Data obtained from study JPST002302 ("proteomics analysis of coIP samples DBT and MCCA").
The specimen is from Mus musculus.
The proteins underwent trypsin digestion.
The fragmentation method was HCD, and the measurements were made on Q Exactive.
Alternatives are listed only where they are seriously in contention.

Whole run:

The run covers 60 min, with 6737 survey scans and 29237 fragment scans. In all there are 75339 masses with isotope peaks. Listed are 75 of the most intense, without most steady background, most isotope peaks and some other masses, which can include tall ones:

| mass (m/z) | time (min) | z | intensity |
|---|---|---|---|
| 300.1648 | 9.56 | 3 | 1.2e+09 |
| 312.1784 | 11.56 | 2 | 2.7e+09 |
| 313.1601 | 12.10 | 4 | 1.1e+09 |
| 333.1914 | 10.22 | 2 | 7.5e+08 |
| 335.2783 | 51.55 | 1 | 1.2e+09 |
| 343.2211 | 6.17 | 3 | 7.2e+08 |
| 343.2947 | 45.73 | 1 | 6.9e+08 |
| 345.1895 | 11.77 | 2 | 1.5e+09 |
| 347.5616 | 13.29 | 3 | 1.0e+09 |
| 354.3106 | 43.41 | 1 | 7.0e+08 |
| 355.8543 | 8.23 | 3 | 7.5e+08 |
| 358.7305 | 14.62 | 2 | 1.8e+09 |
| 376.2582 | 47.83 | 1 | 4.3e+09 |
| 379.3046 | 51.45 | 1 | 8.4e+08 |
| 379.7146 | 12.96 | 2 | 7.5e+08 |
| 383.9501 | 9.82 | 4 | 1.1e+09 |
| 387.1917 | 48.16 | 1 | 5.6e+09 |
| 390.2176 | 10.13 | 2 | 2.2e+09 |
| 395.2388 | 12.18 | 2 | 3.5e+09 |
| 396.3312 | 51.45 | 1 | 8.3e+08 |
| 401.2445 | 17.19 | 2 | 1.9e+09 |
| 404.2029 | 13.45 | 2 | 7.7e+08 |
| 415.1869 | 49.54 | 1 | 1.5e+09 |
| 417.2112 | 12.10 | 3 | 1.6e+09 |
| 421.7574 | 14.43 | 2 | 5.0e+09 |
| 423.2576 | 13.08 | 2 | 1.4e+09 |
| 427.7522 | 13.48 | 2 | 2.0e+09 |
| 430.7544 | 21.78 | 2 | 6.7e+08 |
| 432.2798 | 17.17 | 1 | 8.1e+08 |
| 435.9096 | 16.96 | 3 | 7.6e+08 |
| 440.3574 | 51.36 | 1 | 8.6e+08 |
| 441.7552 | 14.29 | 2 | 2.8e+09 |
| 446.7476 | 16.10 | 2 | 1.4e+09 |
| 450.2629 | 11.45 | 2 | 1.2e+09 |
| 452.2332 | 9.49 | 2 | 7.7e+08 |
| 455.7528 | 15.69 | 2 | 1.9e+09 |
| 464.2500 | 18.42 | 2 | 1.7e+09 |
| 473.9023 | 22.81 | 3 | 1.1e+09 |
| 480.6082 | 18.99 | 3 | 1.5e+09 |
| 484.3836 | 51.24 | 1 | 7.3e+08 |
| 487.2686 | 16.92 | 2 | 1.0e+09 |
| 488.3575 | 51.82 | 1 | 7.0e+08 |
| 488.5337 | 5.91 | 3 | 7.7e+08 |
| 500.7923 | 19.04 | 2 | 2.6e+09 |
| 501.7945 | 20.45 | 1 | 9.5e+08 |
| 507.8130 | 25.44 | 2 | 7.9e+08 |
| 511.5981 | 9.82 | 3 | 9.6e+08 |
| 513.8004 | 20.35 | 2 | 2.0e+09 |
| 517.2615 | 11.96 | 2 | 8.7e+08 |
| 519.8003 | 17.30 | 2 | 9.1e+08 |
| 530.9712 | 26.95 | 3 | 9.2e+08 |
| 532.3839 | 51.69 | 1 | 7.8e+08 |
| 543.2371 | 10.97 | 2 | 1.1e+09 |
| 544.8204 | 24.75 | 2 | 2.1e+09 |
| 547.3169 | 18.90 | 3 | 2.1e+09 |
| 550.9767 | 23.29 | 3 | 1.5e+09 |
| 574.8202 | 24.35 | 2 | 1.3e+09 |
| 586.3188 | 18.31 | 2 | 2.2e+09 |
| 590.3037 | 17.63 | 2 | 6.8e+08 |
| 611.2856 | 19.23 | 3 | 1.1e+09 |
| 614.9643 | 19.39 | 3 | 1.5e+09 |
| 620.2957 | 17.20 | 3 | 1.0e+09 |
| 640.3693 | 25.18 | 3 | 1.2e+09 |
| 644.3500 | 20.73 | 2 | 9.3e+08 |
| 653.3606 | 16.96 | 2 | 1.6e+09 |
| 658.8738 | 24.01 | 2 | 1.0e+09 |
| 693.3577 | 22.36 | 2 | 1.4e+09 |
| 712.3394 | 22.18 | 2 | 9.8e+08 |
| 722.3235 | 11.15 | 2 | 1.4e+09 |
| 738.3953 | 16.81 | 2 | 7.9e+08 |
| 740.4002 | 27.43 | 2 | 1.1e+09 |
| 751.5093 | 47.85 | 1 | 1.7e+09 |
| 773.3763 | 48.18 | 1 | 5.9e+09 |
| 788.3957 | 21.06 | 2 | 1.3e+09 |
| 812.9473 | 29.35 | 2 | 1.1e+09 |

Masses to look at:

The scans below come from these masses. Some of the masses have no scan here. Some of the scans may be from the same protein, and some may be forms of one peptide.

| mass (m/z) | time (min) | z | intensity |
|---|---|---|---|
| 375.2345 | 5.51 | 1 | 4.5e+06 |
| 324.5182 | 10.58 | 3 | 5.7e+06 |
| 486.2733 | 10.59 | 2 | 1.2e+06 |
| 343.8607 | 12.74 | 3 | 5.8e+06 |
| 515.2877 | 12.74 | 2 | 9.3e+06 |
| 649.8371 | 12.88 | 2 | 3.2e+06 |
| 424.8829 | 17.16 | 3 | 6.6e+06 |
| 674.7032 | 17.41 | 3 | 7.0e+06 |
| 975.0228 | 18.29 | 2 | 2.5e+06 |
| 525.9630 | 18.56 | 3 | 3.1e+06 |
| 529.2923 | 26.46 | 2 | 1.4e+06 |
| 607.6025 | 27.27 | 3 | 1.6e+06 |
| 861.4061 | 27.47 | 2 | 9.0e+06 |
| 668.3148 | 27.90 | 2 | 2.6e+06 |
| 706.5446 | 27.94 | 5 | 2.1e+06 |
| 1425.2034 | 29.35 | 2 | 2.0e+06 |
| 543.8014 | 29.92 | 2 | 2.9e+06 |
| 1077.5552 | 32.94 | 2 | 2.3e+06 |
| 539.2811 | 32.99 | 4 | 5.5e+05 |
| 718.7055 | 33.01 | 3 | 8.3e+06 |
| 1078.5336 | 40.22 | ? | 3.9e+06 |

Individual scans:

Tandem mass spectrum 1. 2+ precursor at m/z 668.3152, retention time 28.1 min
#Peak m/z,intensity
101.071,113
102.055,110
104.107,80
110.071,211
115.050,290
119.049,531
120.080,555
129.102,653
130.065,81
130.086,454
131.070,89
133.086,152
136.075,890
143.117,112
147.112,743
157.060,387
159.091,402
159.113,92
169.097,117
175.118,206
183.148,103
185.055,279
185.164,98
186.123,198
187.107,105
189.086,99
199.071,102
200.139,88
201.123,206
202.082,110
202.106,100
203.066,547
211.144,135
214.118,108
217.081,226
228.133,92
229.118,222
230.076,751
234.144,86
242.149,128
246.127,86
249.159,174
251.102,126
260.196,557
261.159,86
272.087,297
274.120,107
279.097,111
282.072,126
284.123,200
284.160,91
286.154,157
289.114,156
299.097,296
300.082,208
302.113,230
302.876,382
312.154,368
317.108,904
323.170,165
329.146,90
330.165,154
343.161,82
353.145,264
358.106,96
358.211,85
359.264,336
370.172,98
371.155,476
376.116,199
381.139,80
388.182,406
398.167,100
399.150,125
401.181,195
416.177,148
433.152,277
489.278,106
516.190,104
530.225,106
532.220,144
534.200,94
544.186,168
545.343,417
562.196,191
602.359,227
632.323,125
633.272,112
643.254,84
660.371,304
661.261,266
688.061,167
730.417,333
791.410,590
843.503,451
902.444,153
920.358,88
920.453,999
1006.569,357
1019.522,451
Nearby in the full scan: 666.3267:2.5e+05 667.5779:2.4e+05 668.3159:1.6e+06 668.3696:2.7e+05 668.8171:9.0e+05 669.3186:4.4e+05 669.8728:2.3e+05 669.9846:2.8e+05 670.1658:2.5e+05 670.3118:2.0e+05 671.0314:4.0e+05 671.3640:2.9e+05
Top candidate: (fo)-SNSVEMDWVLK
Conf.: 0.40
Other contenders: SNS(fo)VEMDWVLK (0.25); S(fo)NSVEMDWVLK (0.20)
From: Heterogeneous nuclear ribonucleoprotein H2 (Hnrnph2, P70333)
Fragment annotation (best match):
102.055: immonium E
129.102: y1-H2O
130.086: y1-NH3
147.112: y1
159.091: immonium W
202.082: a2
230.076: b2
260.196: y2
289.114: a3
299.097: b3-H2O
300.082: b3-NH3
317.108: b3
358.106: int. EMD-H2O
359.264: y3
376.116: int. EMD
388.182: a4
398.167: b4-H2O
399.150: b4-NH3
401.181: int. DWV
416.177: b4
433.152: int. MDW
532.220: int. MDWV
545.343: y4
562.196: int. EMDW
660.371: y5
791.410: y6
902.444: y7-H2O
920.453: y7
1019.522: y8

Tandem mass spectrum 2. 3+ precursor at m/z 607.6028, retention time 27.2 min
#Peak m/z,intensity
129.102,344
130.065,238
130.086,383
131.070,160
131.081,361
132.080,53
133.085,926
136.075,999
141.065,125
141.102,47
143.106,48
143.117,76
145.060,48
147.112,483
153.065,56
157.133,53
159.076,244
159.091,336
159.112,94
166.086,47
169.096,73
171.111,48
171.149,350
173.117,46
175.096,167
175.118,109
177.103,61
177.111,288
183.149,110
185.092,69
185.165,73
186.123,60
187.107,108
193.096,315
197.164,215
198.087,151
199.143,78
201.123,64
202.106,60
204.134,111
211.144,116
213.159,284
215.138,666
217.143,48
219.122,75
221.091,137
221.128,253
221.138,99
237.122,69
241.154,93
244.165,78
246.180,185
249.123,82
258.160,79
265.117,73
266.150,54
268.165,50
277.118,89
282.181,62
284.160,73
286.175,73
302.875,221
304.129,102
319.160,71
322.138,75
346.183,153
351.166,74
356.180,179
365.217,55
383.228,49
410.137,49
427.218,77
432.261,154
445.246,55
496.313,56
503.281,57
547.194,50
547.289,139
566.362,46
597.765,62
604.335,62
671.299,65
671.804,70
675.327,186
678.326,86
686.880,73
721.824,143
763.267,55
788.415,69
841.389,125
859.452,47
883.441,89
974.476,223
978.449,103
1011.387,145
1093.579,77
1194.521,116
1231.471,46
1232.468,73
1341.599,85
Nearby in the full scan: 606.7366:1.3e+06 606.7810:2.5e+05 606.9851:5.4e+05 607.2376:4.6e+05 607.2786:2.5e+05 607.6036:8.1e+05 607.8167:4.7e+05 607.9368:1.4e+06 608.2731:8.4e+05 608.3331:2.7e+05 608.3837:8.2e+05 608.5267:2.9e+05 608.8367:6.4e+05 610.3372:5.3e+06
Top candidate: ASGYTFTDYN(deam)MHWVK
Conf.: 0.90
From: Ig heavy chain V region 108A (Igh-VJ558, P01758)
Fragment annotation:
129.102: y1-H2O
130.086: y1-NH3
131.081: a2
136.075: immonium Y
141.065: b2-H2O
147.112: y1
159.076: b2
159.091: immonium W
198.087: b3-H2O
246.180: y2
304.129: int. GYT-H2O
322.138: int. GYT
410.137: int. YN(deam)M
432.261: y3
547.194: int. YN(deam)MH
597.765: y9++
671.299: y10++
671.804: y10++ M+1
721.824: y11++
978.449: y7
1194.521: y9
1341.599: y10

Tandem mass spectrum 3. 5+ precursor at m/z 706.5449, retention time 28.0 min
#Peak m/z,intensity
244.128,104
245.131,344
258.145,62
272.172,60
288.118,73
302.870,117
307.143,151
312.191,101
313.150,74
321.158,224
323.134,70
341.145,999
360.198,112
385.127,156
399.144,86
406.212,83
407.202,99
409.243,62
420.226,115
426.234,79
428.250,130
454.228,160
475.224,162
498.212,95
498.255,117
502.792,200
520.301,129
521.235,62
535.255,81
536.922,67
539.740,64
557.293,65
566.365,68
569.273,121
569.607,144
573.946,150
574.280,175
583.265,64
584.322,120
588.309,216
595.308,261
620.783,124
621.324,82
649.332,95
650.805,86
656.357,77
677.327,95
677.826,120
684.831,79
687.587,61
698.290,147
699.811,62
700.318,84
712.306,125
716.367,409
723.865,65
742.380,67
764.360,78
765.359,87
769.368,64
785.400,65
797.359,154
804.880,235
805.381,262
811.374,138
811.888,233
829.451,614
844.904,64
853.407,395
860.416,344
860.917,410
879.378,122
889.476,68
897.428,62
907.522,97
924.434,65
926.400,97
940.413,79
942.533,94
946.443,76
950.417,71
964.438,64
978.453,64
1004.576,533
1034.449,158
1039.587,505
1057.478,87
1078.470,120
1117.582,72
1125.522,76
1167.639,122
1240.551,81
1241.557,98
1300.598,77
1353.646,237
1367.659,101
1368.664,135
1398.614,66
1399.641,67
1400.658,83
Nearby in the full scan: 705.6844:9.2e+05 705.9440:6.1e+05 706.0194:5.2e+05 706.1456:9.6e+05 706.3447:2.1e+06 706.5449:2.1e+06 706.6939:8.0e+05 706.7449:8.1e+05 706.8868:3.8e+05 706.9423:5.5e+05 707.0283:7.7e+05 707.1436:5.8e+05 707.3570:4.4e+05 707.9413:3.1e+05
Top candidate: not identified

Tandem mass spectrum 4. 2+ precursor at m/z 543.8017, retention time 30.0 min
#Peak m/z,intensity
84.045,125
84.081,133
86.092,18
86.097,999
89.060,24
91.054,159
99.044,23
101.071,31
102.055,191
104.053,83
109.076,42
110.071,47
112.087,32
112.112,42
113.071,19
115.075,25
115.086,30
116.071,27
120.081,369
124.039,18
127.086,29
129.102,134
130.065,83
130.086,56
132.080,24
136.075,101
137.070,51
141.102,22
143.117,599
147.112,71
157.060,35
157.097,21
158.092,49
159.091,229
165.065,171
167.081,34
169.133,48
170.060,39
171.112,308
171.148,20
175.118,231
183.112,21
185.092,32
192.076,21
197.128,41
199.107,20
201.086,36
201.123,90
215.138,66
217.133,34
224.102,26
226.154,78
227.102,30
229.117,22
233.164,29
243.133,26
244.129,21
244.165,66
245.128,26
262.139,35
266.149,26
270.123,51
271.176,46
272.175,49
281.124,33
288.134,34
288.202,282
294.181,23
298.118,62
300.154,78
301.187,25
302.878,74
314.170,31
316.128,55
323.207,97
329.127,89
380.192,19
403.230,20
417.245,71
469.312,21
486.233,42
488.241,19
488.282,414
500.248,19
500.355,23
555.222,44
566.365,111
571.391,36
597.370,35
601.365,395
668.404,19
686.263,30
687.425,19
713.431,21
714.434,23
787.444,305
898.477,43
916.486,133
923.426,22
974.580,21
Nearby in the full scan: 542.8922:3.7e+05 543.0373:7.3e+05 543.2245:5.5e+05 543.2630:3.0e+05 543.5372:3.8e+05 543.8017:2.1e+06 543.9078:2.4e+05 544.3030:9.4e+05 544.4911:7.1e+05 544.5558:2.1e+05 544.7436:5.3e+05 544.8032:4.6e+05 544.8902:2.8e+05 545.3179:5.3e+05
Top candidate: GLEWIAEIR
Conf.: 0.99
From: Ig heavy chain V-III region E109 (P01798)
Fragment annotation:
84.045: immonium E-H2O
86.097: immonium L/I
102.055: immonium E
112.087: immonium R-NH3
143.117: a2
158.092: y1-NH3
159.091: immonium W
171.112: b2
175.118: y1
201.086: int. AE
215.138: int. LE-CO
243.133: int. LE
271.176: y2-NH3
288.134: int. EW-CO
288.202: y2
298.118: int. EW-H2O
300.154: b3
301.187: y5++
314.170: int. IAE
316.128: int. EW
417.245: y3
486.233: b4
488.282: y4
500.248: int. EWIA
601.365: y5
787.444: y6
898.477: y7-H2O
916.486: y7

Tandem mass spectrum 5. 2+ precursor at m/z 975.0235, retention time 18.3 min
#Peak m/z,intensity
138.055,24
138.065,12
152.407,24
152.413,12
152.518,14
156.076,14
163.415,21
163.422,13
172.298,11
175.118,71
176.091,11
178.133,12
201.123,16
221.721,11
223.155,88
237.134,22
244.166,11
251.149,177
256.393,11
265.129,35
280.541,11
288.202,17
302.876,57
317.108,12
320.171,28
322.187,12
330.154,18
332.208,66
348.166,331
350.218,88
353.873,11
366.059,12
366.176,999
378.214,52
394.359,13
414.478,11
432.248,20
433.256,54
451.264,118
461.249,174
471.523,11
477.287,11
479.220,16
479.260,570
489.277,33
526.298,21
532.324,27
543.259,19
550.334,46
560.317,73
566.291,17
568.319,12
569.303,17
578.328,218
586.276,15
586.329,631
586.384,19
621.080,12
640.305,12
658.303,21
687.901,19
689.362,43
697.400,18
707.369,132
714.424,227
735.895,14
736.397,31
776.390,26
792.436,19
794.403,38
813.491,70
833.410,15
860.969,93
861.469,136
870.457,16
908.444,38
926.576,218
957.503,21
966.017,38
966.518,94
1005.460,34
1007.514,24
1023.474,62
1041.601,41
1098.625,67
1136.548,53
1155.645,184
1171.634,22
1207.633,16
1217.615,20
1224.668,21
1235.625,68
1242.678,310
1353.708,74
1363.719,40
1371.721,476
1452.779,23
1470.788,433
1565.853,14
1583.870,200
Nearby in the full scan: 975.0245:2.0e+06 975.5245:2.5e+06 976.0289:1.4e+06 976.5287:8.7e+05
Top candidate: unassigned

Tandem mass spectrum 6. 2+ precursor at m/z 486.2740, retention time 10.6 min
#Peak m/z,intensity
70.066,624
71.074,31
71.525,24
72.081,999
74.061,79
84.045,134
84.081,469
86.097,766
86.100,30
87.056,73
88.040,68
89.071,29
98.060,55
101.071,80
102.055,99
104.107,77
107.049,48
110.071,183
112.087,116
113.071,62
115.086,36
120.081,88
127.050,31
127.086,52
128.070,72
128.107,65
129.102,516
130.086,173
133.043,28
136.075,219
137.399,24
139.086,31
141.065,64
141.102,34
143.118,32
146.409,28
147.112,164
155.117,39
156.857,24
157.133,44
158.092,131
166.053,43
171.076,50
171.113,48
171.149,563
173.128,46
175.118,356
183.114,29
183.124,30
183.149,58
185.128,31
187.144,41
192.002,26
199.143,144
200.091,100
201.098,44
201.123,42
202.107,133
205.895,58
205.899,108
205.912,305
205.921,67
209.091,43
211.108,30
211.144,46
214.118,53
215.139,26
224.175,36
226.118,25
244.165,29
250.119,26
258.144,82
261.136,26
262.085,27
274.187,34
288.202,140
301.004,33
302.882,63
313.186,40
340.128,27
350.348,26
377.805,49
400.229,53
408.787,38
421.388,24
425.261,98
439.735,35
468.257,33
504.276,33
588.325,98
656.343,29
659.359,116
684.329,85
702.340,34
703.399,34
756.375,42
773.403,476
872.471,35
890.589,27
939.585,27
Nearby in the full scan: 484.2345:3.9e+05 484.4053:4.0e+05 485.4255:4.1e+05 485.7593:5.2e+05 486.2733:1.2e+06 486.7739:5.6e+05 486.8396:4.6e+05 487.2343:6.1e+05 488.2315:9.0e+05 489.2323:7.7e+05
Top candidate: VVNAYHLR
Conf.: 0.99
From: 5'-AMP-activated protein kinase catalytic subunit alpha-2 (Prkaa2, Q8BRK8)
Fragment annotation:
72.081: immonium V
86.097: immonium L/I
87.056: immonium N
110.071: immonium H
112.087: immonium R-NH3
136.075: immonium Y
158.092: y1-NH3
171.149: a2
175.118: y1
199.143: b2
214.118: int. VN
288.202: y2
313.186: b3
425.261: y3
588.325: y4
659.359: y5
756.375: y6-NH3
773.403: y6
872.471: y7

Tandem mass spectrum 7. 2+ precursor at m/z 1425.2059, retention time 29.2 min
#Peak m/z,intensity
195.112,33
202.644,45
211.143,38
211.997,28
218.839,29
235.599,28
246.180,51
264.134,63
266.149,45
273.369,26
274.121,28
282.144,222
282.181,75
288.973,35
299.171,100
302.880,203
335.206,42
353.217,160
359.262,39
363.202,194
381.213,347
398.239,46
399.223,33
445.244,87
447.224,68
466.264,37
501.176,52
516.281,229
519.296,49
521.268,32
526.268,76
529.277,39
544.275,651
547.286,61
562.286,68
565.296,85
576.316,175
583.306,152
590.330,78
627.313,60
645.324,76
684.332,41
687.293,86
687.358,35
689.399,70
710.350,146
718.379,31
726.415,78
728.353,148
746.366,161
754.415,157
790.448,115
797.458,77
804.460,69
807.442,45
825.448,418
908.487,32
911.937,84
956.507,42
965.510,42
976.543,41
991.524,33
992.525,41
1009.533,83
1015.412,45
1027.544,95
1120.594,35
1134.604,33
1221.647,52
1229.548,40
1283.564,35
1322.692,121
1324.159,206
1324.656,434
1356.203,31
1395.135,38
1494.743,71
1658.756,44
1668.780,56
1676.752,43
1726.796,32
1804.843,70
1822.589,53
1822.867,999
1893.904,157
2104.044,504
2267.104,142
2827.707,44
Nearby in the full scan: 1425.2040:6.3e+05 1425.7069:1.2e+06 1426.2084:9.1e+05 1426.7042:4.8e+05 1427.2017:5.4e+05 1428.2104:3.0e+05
Top candidate: TTPPSVYPLAPGC(pam)GDTTGSSVTLGC(cam)LVK
Conf.: 0.90
From: Immunoglobulin heavy constant gamma 2B (Ighg2b, P01867)
Fragment annotation:
195.112: int. PP
211.143: int. PL
246.180: y2
274.121: int. C(cam)L
282.144: b3-H2O
282.181: int. PLA
359.262: y3
381.213: int. PPSV
445.244: int. YPLA
447.224: int. PSVY
501.176: int. PGC(pam)GD
519.296: y4
544.275: int. PPSVY
565.296: b6-H2O
576.316: y5
583.306: b6
689.399: y6
710.350: y14-H2O++
718.379: a7
728.353: b7-H2O
746.366: b7
790.448: y7
911.937: y18++
956.507: b9
976.543: y9
1009.533: b10-H2O
1027.544: b10
1120.594: y11
1221.647: y12
1322.692: y13
1324.159: y26++
1324.656: y26++ M+1
1494.743: y15
1668.780: y16
1804.843: y18-H2O
1822.867: y18
1893.904: y19
2104.044: y21
2267.104: y22

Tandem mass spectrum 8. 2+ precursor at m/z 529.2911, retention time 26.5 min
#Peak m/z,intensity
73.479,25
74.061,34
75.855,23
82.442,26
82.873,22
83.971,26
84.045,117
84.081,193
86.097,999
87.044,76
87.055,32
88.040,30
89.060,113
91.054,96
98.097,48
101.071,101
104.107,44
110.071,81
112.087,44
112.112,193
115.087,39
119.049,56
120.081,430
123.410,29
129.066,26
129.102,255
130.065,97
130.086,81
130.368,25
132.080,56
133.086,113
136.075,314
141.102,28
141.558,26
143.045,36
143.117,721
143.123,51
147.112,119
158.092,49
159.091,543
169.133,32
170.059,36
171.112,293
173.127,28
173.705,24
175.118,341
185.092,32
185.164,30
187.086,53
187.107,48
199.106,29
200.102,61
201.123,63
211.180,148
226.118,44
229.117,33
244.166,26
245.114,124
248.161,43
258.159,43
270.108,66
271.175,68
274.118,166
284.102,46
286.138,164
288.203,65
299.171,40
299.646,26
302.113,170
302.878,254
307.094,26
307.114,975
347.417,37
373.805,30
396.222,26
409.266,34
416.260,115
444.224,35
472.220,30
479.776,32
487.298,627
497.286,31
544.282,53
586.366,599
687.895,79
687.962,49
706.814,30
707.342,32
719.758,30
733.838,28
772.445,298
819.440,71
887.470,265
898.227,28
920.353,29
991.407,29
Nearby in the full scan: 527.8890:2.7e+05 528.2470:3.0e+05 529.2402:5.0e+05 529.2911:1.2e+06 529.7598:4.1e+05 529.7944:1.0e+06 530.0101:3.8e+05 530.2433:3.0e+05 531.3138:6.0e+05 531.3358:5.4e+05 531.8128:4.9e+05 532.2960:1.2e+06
Top candidate: GLDWVAQIR
Conf.: 0.75
Other contenders: something else (0.25)
Fragment annotation:
84.045: immonium Q-NH3
86.097: immonium L/I
88.040: immonium D
101.071: immonium Q
112.087: immonium R-NH3
143.117: a2
158.092: y1-NH3
159.091: immonium W
171.112: b2
175.118: y1
200.102: int. AQ
201.123: int. LD-CO
229.117: int. LD
271.175: y2-NH3
274.118: int. DW-CO
286.138: b3
288.203: y2
299.171: int. VAQ
302.113: int. DW
416.260: y3
444.224: a4
472.220: b4
487.298: y4
586.366: y5
772.445: y6
887.470: y7

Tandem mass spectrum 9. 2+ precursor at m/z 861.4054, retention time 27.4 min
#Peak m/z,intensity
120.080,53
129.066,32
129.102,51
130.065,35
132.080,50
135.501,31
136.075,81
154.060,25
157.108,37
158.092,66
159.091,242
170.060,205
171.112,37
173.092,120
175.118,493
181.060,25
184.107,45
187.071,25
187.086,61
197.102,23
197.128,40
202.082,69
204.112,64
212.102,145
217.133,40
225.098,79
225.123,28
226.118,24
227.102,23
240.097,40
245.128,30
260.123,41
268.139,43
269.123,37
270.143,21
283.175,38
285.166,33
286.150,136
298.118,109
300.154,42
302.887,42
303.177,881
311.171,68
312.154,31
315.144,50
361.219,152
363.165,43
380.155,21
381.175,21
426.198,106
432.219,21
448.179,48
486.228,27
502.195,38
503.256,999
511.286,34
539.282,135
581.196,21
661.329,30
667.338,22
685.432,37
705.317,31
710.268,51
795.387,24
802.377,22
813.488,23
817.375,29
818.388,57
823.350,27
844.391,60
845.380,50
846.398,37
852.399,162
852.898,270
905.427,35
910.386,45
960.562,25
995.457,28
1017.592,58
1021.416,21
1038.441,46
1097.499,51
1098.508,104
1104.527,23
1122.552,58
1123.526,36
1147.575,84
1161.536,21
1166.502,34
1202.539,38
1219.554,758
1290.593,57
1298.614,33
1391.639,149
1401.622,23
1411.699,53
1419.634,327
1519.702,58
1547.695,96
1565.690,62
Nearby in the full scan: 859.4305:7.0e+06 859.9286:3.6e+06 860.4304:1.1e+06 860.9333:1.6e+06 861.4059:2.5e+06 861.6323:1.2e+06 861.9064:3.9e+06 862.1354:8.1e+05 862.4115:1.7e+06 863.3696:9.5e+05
Top candidate: no reliable match

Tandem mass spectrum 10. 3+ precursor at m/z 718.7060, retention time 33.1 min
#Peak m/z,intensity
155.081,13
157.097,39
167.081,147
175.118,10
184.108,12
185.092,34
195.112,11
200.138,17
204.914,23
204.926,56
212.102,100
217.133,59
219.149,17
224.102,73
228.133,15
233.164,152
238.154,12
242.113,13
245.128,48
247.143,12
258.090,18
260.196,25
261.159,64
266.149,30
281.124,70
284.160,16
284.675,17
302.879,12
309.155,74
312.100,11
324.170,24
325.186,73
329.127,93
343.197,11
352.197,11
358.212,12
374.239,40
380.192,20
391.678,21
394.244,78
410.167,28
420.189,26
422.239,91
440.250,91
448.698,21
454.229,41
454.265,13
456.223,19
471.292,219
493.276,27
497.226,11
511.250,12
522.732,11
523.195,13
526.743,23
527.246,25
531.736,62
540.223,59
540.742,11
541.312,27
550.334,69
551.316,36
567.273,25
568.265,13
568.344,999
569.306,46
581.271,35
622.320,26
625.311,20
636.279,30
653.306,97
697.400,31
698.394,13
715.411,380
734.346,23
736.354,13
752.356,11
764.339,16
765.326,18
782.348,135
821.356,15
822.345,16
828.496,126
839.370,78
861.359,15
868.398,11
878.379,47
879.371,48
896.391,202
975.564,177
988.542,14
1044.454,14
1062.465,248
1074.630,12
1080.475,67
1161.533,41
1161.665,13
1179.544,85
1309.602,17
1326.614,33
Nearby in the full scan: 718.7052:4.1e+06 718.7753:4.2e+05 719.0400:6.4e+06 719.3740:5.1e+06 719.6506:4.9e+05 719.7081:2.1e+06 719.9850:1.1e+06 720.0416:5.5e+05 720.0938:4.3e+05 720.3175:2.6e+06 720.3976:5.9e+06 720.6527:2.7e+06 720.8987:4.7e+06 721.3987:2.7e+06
Top candidate: C(cam)PAPNLEGGPSVFIFPPNIK
Conf.: 0.98
From: Immunoglobulin heavy constant gamma 2B (Ighg2b, P01867)
Fragment annotation:
155.081: int. GP
157.097: int. PS-CO
167.081: int. PS-H2O
184.108: int. PN-CO
185.092: int. PS
195.112: int. PP
200.138: int. NL-CO
212.102: int. PN
217.133: int. FP-CO
219.149: int. VF-CO
224.102: int. GPS-H2O
228.133: int. NL
233.164: int. FI-CO
242.113: int. GPS
245.128: int. FP
247.143: int. VF
258.090: b2
260.196: y2
261.159: int. FI
266.149: int. PAP
284.160: int. PSV
284.675: y5++
309.155: int. PPN
325.186: int. PNL
329.127: b3
358.212: y6++
374.239: y3
380.192: int. PAPN
422.239: int. PPNI
454.229: int. PNLE
454.265: y4-NH3
456.223: int. FPPN
471.292: y4
493.276: int. PAPNL
511.250: int. PNLEG
523.195: b5-NH3
540.223: b5
551.316: y5-NH3
568.344: y5
622.320: int. PAPNLE
625.311: a6
636.279: b6-NH3
653.306: b6
715.411: y6
764.339: b7-H2O
765.326: b7-NH3
782.348: b7
821.356: b8-H2O
822.345: b8-NH3
828.496: y7
839.370: b8
868.398: a9
878.379: b9-H2O
879.371: b9-NH3
896.391: b9
975.564: y8
988.542: y19-H2O++
1062.465: b11-H2O
1074.630: y9
1080.475: b11
1161.533: b12-H2O
1161.665: y10
1179.544: b12
1326.614: b13

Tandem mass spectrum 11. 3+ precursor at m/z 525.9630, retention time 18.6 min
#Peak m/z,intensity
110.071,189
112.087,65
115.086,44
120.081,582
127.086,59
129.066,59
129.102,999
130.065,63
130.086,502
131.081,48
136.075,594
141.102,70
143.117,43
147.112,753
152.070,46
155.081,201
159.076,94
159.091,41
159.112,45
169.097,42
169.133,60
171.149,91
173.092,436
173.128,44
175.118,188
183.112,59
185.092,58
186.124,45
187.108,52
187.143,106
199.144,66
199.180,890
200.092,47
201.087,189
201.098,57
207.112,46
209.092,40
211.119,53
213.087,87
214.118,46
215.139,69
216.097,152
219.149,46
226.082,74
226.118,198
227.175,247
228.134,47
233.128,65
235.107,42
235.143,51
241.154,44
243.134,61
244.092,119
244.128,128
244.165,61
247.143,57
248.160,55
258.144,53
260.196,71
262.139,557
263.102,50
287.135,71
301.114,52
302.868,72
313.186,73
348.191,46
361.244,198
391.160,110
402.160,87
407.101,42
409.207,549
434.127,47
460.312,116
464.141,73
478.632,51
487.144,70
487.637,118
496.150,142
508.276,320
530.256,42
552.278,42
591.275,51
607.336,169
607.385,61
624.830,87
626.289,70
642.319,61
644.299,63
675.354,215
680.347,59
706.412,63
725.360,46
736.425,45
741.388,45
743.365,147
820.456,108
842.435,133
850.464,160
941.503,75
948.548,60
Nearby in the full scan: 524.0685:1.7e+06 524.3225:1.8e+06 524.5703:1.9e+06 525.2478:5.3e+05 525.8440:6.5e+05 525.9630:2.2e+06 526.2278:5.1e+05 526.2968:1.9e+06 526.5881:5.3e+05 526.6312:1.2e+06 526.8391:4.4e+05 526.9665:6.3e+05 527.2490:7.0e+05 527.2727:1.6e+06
Top candidate: ILTGGADKNVVVFDK
Conf.: 0.99
From: Pre-mRNA-processing factor 19 (Prpf19, Q99KP6)
Fragment annotation:
120.081: immonium F
129.102: y1-H2O
130.086: y1-NH3
147.112: y1
199.180: a2
216.097: int. TGG
227.175: b2
244.092: int. GAD
244.128: y2-H2O
262.139: y2
287.135: int. TGGA
301.114: int. GGAD
313.186: int. NVV
409.207: y3
508.276: y4
624.830: y12++
675.354: y13++
706.412: y6
820.456: y7
948.548: y8

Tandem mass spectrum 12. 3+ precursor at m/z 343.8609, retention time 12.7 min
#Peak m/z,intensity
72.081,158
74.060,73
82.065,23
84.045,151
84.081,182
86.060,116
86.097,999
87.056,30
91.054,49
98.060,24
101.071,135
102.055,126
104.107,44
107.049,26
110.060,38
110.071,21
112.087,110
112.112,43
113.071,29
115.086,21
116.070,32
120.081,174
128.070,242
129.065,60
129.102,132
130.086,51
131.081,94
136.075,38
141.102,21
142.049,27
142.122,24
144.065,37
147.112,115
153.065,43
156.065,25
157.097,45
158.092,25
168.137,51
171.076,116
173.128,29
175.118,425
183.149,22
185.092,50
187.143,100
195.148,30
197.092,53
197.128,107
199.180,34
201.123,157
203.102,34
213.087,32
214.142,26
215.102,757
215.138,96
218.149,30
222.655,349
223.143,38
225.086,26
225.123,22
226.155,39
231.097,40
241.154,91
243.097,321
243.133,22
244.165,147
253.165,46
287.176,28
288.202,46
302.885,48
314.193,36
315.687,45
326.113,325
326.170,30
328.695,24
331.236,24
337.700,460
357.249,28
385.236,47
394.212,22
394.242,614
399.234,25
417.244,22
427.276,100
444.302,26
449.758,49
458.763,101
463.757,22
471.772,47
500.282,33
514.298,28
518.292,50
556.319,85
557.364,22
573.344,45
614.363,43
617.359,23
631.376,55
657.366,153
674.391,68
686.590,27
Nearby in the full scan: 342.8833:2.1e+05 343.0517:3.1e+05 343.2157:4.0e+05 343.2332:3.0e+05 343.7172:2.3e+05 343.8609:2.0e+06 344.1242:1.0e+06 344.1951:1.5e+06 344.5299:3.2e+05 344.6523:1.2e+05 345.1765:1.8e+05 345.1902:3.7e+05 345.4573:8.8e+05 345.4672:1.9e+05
Top candidate: (+26)-SEITELRR
Conf.: 0.85
Other contenders: something else (0.15)
From: Keratin, type I cytoskeletal 10 (KRT10, P13645, Homo sapiens) (or a close relative), a common contaminant
Fragment annotation:
74.060: immonium T
84.045: immonium E-H2O
86.060: a1
86.097: immonium L/I
102.055: immonium E
112.087: immonium R-NH3
158.092: y1-NH3
175.118: y1
187.143: int. IT-CO
197.128: int. IT-H2O
203.102: int. TE-CO
213.087: int. TE-H2O
214.142: y3-NH3++
215.102: a2
215.138: int. IT
222.655: y3++
225.086: b2-H2O
225.123: int. EI-H2O
231.097: int. TE
243.097: b2
243.133: int. EI
287.176: y4++
314.193: y2-NH3
328.695: y5-H2O++
337.700: y5++
385.236: y6-H2O++
394.242: y6++
399.234: int. ELR
427.276: y3-NH3
444.302: y3
449.758: y7-H2O++
458.763: y7++
500.282: int. TELR
556.319: y4-NH3
573.344: y4
657.366: y5-NH3
674.391: y5

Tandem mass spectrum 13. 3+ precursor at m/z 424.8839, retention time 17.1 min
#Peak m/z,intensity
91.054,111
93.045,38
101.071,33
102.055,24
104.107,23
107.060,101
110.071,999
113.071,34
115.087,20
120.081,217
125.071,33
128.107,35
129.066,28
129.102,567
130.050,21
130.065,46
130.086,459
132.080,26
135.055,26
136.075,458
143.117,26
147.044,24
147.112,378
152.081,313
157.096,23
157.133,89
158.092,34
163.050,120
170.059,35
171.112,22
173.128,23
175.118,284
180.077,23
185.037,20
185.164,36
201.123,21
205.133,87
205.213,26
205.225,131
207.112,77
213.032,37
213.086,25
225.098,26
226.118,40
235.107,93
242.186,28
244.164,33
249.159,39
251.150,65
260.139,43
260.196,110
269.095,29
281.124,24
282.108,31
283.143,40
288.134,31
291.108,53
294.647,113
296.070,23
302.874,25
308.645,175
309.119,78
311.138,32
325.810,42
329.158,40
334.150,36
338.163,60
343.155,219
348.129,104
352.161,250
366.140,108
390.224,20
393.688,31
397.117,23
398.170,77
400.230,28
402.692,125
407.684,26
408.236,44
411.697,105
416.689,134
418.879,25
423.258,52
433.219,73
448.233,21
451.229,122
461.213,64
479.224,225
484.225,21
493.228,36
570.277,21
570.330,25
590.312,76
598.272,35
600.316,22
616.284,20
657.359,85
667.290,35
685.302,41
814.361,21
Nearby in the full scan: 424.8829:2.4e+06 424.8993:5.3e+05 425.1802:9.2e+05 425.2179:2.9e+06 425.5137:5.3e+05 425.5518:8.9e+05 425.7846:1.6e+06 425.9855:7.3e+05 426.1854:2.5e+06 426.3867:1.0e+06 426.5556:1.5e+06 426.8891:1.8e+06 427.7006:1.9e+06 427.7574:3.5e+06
Top candidate: no peptide assigned

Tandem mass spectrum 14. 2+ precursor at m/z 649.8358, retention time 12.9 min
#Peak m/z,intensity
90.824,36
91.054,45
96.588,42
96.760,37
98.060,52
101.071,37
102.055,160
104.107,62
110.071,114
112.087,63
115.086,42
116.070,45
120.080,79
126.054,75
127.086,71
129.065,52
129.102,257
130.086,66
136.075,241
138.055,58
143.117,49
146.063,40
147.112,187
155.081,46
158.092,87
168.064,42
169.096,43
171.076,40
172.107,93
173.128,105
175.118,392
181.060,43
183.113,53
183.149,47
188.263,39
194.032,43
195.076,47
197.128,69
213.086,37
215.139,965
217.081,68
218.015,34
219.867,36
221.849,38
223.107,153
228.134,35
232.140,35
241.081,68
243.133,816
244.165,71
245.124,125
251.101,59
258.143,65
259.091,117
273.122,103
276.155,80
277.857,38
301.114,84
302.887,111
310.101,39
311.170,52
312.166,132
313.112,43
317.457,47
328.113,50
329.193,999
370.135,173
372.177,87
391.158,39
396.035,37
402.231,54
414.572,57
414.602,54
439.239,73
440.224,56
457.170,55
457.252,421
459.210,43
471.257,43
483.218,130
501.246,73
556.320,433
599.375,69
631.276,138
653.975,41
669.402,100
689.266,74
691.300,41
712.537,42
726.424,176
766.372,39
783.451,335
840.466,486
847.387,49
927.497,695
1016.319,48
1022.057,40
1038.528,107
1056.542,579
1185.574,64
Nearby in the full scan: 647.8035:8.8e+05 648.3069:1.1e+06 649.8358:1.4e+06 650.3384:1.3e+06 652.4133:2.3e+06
Top candidate: LEESGGGLVQPGR
Conf.: 0.99
From: Ig heavy chain V region AMPC1 (P01803)
Fragment annotation:
101.071: immonium Q
102.055: immonium E
112.087: immonium R-NH3
127.086: int. PG-CO
155.081: int. PG
158.092: y1-NH3
175.118: y1
215.139: a2
217.081: int. ES
228.134: int. VQ
232.140: y2
241.081: int. EE-H2O
243.133: b2
259.091: int. EE
312.166: y3-NH3
329.193: y3
372.177: b3
439.239: y4-H2O
440.224: y4-NH3
457.252: y4
459.210: b4
556.320: y5
669.402: y6
726.424: y7
783.451: y8
840.466: y9
927.497: y10
1038.528: y11-H2O
1056.542: y11
1185.574: y12

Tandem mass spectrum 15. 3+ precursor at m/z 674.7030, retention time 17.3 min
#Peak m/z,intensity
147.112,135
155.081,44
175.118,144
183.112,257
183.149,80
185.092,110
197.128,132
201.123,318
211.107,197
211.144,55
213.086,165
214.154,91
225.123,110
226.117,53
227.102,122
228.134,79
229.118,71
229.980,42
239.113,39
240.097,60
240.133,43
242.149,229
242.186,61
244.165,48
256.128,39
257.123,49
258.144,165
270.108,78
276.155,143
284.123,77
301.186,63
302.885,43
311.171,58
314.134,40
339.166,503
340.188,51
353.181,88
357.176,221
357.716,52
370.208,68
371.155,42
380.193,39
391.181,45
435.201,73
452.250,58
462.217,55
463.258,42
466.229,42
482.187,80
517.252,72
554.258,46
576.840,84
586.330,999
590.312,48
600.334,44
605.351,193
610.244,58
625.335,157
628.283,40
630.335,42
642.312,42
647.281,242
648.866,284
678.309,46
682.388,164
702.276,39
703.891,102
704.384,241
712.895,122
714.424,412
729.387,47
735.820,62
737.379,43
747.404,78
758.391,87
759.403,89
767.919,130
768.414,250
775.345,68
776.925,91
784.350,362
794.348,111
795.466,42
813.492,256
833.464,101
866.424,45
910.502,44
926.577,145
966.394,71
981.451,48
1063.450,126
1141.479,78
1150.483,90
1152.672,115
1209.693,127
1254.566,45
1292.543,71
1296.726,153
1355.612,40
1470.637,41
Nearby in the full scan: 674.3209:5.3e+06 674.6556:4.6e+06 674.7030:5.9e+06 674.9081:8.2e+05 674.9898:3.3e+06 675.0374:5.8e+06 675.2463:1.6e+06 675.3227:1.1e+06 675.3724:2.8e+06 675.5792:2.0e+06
Top candidate: EVQLQQSGPELVKPGAS(fo)VK
Conf.: 0.85
Other contenders: something else (0.15)
From: Igh protein (Igh, Q2KHS9) (or a close relative)
Fragment annotation:
147.112: y1
201.123: a2
211.107: b2-H2O
228.134: int. VQ
229.118: b2
339.166: b3-H2O
340.188: int. PEL
357.176: b3
357.716: y7++
452.250: b4-H2O
576.840: y11++
586.330: y6
605.351: y12++
648.866: y13++
703.891: y14-H2O++
704.384: y14-NH3++
712.895: y14++
714.424: y7
767.919: y15-H2O++
768.414: y15-NH3++
776.925: y15++
795.466: y8-H2O
813.492: y8
833.464: y16++
926.577: y9
1152.672: y11
1209.693: y12
1296.726: y13

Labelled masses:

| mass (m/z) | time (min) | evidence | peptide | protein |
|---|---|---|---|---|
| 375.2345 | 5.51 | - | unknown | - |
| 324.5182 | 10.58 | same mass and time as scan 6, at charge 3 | VVNAYHLR | Prkaa2 |
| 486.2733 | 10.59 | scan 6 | VVNAYHLR | Prkaa2 |
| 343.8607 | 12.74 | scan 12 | (+26)-SEITELRR | KRT10 of Homo sapiens (or a close relative), a contaminant |
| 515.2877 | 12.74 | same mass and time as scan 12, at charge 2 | (+26)-SEITELRR | KRT10 of Homo sapiens (or a close relative), a contaminant |
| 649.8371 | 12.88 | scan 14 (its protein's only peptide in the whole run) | LEESGGGLVQPGR | Ig heavy chain V region AMPC1 (P01803) (rests on one peptide) |
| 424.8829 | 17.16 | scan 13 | unknown | - |
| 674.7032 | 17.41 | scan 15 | EVQLQQSGPELVKPGAS(fo)VK | Igh (or a close relative) |
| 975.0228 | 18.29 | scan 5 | unknown | - |
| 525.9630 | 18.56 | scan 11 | ILTGGADKNVVVFDK | Prpf19 |
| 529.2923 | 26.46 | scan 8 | GLDWVAQIR (uncertain) | - |
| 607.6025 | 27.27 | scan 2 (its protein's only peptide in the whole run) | ASGYTFTDYN(deam)MHWVK | Igh-VJ558 (rests on one peptide) |
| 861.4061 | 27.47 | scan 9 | unknown | - |
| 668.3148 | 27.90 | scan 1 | (fo)-SNSVEMDWVLK (site uncertain) | Hnrnph2 |
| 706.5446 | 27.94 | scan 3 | unknown | - |
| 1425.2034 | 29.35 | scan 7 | TTPPSVYPLAPGC(pam)GDTTGSSVTLGC(cam)LVK | Ighg2b |
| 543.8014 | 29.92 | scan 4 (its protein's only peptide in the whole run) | GLEWIAEIR | Ig heavy chain V-III region E109 (P01798) (rests on one peptide) |
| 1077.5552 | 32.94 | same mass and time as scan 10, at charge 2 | C(cam)PAPNLEGGPSVFIFPPNIK | Ighg2b |
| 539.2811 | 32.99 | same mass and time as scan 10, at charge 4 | C(cam)PAPNLEGGPSVFIFPPNIK | Ighg2b |
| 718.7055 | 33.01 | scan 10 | C(cam)PAPNLEGGPSVFIFPPNIK | Ighg2b |
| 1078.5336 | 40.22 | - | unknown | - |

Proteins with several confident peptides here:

- Scans 7 and 10: 2 peptides of Immunoglobulin heavy constant gamma 2B (Ighg2b, P01867). These scans cover residues 2-29 and 117-136 of its 404 residues.